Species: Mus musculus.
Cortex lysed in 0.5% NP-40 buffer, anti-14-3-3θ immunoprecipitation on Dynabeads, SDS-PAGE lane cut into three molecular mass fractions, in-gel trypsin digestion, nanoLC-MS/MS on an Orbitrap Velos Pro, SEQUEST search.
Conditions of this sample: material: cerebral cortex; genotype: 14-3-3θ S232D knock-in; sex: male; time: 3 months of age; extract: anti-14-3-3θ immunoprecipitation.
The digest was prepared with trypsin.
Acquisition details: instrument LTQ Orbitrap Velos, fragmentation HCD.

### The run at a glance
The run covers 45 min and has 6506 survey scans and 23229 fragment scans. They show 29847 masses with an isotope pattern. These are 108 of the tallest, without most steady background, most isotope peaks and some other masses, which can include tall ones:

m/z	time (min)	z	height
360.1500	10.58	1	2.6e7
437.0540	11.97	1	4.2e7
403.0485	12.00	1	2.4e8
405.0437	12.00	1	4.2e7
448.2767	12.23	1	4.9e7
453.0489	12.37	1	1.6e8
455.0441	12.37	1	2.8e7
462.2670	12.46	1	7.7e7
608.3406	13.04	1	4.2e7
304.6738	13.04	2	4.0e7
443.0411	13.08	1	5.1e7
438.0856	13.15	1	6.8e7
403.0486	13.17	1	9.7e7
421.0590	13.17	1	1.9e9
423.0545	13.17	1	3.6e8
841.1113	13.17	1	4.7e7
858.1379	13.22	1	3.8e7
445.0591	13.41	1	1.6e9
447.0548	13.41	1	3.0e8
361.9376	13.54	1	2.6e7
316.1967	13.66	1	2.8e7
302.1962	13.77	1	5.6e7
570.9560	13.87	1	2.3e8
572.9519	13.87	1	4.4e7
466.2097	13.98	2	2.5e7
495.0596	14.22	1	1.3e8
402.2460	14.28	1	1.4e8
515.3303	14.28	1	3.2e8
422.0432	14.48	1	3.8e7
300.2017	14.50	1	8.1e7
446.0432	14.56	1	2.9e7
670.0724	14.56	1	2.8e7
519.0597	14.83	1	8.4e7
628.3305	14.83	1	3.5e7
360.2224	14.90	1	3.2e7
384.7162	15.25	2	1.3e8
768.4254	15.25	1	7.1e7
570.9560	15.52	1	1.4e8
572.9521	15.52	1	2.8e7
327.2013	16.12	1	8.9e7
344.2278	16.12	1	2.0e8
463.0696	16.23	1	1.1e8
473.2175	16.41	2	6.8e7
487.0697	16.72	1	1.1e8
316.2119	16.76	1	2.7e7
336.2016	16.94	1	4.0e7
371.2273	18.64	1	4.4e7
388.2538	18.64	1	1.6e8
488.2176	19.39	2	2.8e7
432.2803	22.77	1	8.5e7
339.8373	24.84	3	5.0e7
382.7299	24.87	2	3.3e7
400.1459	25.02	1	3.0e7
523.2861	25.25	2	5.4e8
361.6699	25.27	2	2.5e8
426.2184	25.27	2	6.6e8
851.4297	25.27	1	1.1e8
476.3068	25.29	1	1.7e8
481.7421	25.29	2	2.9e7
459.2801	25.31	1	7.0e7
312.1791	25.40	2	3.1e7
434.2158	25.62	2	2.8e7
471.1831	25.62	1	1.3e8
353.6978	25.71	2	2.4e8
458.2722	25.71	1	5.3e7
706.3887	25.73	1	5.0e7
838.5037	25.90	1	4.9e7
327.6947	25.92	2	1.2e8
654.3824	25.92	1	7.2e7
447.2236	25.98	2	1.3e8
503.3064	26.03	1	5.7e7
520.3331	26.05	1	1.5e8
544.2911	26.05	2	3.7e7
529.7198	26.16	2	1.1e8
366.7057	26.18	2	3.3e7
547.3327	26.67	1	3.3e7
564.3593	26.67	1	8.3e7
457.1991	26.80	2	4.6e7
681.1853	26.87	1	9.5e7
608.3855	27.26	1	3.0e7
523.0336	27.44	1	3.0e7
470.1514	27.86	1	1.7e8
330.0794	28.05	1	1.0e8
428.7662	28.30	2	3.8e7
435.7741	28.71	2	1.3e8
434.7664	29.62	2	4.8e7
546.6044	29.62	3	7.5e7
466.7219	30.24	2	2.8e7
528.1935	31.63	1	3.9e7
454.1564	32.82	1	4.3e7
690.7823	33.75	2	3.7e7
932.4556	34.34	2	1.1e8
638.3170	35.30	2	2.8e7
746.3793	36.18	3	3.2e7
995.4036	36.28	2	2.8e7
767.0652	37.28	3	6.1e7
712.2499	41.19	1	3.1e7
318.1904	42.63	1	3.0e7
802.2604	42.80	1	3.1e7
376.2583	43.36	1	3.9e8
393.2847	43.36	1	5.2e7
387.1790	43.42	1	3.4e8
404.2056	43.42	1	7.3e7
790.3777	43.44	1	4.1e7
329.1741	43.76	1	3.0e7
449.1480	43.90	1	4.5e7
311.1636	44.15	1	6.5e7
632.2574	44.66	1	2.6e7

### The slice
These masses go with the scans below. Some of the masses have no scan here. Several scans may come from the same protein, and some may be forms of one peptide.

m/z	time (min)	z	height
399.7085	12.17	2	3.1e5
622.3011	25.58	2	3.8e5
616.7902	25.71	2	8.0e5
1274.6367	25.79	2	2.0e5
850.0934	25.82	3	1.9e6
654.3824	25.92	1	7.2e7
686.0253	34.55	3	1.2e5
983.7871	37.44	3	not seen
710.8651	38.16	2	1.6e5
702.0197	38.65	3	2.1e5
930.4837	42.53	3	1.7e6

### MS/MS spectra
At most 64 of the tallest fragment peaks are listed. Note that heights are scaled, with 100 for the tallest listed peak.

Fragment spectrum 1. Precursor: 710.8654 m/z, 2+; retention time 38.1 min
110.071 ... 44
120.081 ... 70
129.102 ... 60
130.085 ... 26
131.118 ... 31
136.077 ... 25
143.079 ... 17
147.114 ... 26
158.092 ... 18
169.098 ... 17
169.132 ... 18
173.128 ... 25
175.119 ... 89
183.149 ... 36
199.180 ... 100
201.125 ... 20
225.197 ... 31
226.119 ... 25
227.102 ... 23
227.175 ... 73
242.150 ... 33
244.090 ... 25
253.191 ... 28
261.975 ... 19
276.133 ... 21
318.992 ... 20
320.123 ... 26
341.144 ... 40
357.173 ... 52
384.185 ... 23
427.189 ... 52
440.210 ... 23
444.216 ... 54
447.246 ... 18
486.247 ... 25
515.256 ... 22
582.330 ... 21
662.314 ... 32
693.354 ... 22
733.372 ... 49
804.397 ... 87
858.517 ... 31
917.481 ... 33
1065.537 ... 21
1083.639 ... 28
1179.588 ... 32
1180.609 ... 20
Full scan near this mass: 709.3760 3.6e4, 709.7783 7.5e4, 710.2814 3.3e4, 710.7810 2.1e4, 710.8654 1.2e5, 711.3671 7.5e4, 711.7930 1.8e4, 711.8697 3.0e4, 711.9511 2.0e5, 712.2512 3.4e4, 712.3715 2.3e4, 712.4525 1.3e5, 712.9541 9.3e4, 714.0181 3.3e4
Proposed peptide: LQDFLAAFAPGDR
Confidence in the match: 0.99
Source protein: Microtubule-associated serine/threonine-protein kinase 3 (Mast3, Q3U214)
Matched peaks: 175.119: y_1, 804.397: y_8, 120.081: immonium F, 444.216: y_4, 427.189: y_4-NH3, 357.173: b_3, 733.372: y_7, 341.144: APGD internal, 242.150: b_2, 917.481: y_9, 662.314: y_6, 1179.588: y_11, 226.119: APG internal, 515.256: y_5, 158.092: y_1-NH3

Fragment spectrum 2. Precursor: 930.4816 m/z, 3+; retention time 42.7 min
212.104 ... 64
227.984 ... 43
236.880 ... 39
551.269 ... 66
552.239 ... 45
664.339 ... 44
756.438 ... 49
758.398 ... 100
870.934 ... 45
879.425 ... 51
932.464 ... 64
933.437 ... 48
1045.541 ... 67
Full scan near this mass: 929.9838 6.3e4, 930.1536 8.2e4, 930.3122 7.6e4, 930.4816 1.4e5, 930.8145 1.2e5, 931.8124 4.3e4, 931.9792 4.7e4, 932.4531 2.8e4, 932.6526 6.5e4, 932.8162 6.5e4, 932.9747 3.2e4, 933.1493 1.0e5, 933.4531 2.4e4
Proposed peptide: unknown

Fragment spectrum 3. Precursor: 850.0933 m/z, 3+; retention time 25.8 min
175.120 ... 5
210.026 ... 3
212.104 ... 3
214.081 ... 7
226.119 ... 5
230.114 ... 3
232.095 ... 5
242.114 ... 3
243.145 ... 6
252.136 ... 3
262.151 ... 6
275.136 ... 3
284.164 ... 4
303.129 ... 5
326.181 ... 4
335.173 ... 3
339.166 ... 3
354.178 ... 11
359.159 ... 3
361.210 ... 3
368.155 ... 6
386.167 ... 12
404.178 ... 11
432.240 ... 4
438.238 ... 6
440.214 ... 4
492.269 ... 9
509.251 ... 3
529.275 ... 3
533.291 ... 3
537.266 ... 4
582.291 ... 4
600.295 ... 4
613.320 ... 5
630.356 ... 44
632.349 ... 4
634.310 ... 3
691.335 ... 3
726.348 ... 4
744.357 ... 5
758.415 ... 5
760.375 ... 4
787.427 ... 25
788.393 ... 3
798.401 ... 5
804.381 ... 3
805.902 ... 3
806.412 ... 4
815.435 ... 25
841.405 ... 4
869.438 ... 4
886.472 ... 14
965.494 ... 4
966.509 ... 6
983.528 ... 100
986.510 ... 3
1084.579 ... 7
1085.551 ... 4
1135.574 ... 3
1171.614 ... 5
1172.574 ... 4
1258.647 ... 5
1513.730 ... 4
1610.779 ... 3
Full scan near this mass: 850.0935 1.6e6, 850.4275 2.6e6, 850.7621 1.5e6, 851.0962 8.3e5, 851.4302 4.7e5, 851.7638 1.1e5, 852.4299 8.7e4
Proposed peptide: SSGATPVSGPPPPSASSTPAGQPTAVSR
Confidence in the match: 0.99
Source protein: SRC kinase signaling inhibitor 1 (Srcin1, Q9QWI6)
Matched peaks: 983.528: y_10, 630.356: y_6, 815.435: y_8, 886.472: y_9, 386.167: b_5-H2O, 404.178: b_5, 354.178: PAGQ internal, 492.269: y_10(2+), 1084.579: y_11, 214.081: b_3-H2O, 966.509: y_10-NH3, 262.151: y_2, 438.238: PVSGP internal, 175.120: y_1, 798.401: y_8-NH3, 226.119: QP internal, 1171.614: y_12, 303.129: b_4, 1258.647: y_13, 744.357: b_9, 758.415: y_7, 232.095: b_3, 613.320: y_6-NH3, 726.348: b_9-H2O, 582.291: b_7-H2O, 869.438: y_9-NH3, 537.266: PPPSAS internal, 841.405: b_10, 600.295: b_7, 440.214: PPSAS internal, 252.136: GPP internal, 805.902: y_17(2+), 212.104: GAT-H2O internal, 339.166: SGPP internal, 242.114: SGP internal, 275.136: a_4, 230.114: GAT internal

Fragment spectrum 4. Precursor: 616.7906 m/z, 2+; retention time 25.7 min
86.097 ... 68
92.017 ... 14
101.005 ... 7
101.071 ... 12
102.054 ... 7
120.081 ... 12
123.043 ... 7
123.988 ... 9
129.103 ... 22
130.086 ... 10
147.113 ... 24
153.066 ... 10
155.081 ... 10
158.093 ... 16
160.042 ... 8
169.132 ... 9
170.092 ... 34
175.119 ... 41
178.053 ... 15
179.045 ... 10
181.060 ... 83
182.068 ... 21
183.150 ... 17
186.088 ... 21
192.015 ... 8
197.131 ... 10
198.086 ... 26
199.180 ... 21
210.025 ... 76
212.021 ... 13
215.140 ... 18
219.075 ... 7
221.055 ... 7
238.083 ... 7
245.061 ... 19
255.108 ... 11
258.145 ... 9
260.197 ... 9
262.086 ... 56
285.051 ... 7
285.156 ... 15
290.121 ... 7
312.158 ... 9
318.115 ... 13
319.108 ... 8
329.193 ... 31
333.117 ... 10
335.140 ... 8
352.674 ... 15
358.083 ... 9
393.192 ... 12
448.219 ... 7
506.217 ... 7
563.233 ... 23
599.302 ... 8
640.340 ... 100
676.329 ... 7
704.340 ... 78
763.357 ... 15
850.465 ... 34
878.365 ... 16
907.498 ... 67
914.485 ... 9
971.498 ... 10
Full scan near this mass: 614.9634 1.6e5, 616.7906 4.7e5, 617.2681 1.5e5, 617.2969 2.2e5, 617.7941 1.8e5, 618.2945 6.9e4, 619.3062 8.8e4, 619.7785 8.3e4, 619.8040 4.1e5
Proposed peptide: NM(+15.99)GPLPVDM(+15.99)AR
Confidence in the match: 0.95
Source protein: Microtubule-associated serine/threonine-protein kinase 3 (Mast3, Q3U214) (or a close relative)
Matched peaks: 640.340: y_6-CH4SO, 704.340: y_6, 86.097: immonium L/I, 907.498: y_9-CH4SO, 262.086: b_2, 175.119: y_1, 329.193: y_3-CH4SO, 198.086: b_2-CH4SO, 245.061: b_2-NH3, 158.093: y_1-NH3, 352.674: y_6(2+), 393.192: y_3, 255.108: b_3-CH4SO, 971.498: y_9, 914.485: y_8, 312.158: PVD internal, 319.108: b_3

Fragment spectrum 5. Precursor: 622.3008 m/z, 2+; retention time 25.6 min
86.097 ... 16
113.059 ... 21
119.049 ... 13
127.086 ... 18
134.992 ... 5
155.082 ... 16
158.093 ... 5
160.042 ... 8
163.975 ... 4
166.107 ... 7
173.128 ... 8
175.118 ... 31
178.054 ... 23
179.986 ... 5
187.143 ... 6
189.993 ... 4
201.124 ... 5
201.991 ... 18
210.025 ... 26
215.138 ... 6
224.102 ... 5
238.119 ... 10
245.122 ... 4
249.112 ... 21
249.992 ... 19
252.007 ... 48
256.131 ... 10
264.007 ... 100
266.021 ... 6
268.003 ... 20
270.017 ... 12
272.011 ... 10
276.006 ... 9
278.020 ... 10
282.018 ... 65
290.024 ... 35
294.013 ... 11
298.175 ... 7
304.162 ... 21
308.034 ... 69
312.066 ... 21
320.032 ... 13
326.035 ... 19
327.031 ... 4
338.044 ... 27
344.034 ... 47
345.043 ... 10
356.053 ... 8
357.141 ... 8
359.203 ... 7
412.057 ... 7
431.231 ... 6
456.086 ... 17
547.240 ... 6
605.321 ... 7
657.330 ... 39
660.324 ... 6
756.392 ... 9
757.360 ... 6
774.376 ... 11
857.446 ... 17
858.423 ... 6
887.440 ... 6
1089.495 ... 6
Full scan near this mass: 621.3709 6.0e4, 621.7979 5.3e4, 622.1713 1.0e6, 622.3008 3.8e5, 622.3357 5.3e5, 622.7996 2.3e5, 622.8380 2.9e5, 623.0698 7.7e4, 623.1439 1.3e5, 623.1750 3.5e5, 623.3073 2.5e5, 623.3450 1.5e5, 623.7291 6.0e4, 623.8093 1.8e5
Proposed peptide: GPSDINLQDER
Confidence in the match: 0.90
Source protein: Rho GTPase-activating protein 23 (Arhgap23, Q69ZH9)
Matched peaks: 175.118: y_1, 304.162: y_2, 127.086: a_2, 86.097: immonium L/I, 155.082: b_2, 774.376: y_6, 357.141: b_4, 547.240: y_4, 660.324: y_5, 158.093: y_1-NH3, 224.102: b_3-H2O

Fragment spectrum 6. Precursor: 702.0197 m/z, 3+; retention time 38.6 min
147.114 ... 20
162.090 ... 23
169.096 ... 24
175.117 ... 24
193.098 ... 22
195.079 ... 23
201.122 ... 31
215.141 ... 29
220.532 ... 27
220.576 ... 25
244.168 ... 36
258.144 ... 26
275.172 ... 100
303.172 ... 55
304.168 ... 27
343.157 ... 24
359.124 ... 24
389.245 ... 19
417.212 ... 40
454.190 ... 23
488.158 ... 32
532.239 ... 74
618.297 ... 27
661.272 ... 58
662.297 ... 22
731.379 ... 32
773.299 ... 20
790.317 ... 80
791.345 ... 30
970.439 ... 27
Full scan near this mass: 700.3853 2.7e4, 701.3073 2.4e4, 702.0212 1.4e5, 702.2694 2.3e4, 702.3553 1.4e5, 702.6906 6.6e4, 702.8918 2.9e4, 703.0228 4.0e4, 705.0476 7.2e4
Proposed peptide: (+26.02)-YLNDEELITQQLNDLEK
Confidence in the match: 0.90
Source protein: SRC kinase signaling inhibitor 1 (Srcin1, Q9QWI6)
Matched peaks: 275.172: a_2, 790.317: b_6, 532.239: b_4, 661.272: b_5, 303.172: b_2, 417.212: b_3, 488.158: NDEE internal, 731.379: y_6, 618.297: y_5, 258.144: y_2-H2O, 343.157: LND internal, 162.090: a_1, 773.299: b_6-NH3, 147.114: y_1, 389.245: y_3

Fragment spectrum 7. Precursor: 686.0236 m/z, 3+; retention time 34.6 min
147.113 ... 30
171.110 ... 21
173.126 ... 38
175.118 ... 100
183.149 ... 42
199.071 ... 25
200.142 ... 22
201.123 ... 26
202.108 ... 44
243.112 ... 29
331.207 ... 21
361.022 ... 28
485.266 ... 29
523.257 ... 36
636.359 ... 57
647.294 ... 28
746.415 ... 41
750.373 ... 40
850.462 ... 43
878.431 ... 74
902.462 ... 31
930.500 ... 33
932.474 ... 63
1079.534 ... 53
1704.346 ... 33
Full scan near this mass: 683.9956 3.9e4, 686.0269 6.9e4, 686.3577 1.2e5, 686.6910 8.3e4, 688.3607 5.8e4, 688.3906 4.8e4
Proposed peptide: (-17.03)-QGRPTINQVFGEGTDAVKR
Confidence in the match: 0.90
Source protein: Rho guanine nucleotide exchange factor TIAM1 (Tiam1, Q60610)
Matched peaks: 175.118: y_1, 878.431: b_8, 932.474: y_9, 636.359: b_6, 1079.534: y_10, 746.415: y_7, 750.373: b_7, 523.257: b_5, 171.110: AV internal

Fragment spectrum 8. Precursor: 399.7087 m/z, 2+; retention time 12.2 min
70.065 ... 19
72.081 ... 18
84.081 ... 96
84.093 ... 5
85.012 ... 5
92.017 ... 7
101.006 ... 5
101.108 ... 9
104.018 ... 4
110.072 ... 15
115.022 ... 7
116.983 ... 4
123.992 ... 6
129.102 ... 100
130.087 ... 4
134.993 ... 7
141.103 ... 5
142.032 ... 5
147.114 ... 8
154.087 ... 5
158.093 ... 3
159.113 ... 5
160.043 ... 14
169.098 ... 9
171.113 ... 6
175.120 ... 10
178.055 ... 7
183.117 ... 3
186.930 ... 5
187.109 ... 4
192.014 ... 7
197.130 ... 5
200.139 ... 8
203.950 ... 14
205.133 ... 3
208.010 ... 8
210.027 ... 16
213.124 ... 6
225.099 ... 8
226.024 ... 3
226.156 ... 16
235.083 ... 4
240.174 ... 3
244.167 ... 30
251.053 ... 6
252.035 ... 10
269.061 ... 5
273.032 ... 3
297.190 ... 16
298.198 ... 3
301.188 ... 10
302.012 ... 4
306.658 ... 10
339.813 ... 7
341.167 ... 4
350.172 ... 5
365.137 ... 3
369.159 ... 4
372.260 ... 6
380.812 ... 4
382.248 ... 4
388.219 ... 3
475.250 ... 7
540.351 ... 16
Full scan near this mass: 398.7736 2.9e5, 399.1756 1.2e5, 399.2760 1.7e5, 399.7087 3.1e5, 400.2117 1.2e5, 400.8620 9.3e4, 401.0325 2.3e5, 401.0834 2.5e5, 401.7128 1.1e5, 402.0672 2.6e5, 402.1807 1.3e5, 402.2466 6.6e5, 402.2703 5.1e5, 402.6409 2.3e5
Proposed peptide: VSHSSGPK
Confidence in the match: 0.99
Source protein: Rho GTPase-activating protein 23 (Arhgap23, Q69ZH9)
Matched peaks: 129.102: y_1-H2O, 84.081: immonium K-NH3, 244.167: y_2, 70.065: immonium P, 72.081: immonium V, 226.156: y_2-H2O, 110.072: immonium H, 306.658: y_6(2+), 301.188: y_3, 169.098: b_2-H2O, 101.108: immonium K, 147.114: y_1, 475.250: y_5, 350.172: y_7(2+), 159.113: a_2, 130.087: y_1-NH3, 341.167: y_7-H2O(2+), 187.109: b_2, 388.219: y_4

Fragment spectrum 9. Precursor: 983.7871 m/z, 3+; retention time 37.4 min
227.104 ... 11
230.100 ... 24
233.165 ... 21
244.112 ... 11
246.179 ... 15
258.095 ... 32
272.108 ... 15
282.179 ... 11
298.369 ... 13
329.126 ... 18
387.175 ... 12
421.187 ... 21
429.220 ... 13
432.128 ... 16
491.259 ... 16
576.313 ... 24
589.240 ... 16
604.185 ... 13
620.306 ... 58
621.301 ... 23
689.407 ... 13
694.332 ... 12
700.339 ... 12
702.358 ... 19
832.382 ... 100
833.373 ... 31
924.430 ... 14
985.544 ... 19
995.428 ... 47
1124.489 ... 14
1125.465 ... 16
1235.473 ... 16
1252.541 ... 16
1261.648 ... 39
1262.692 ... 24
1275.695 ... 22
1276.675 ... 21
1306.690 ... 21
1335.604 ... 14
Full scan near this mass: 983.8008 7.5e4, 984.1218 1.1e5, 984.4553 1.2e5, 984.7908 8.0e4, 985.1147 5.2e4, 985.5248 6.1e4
Proposed peptide: FLC(+57.02)PAIM(+15.99)SPSLFGLM(+15.99)QEYPDEQTSR
Confidence in the match: 0.90
Source protein: Ras/Rap GTPase-activating protein SynGAP (Syngap1, F6SEU4)
Matched peaks: 832.382: y_7, 620.306: y_5, 995.428: y_8, 421.187: b_3, 233.165: a_2, 702.358: b_6, 329.126: C(+57.02)PA internal, 491.259: y_4, 1252.541: y_10, 1124.489: y_9, 429.220: PAIM(+15.99) internal, 282.179: PAI internal

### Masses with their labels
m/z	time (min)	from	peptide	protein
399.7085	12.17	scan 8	VSHSSGPK	Arhgap23
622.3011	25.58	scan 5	GPSDINLQDER	Arhgap23
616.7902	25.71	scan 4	NM(+15.99)GPLPVDM(+15.99)AR	Mast3 (or a close relative)
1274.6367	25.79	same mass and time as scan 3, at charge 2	SSGATPVSGPPPPSASSTPAGQPTAVSR	Srcin1
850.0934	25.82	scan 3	SSGATPVSGPPPPSASSTPAGQPTAVSR	Srcin1
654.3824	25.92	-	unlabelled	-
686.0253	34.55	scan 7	(-17.03)-QGRPTINQVFGEGTDAVKR	Tiam1
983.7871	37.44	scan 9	FLC(+57.02)PAIM(+15.99)SPSLFGLM(+15.99)QEYPDEQTSR	Syngap1
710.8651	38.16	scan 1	LQDFLAAFAPGDR	Mast3
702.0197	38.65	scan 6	(+26.02)-YLNDEELITQQLNDLEK	Srcin1
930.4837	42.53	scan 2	unlabelled	-

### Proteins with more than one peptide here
- Scans 1 and 4: 2 peptides of Microtubule-associated serine/threonine-protein kinase 3 (Mast3, Q3U214). These scans cover residues 213-225 and 480-490 of its 1321 residues. 1 of the peptides could also come from a close relative.
- Scans 3 and 6: 2 peptides of SRC kinase signaling inhibitor 1 (Srcin1, Q9QWI6). These scans cover residues 687-714 and 789-805 of its 1250 residues.
- Scans 5 and 8: 2 peptides of Rho GTPase-activating protein 23 (Arhgap23, Q69ZH9). These scans cover residues 828-835 and 956-966 of its 1483 residues.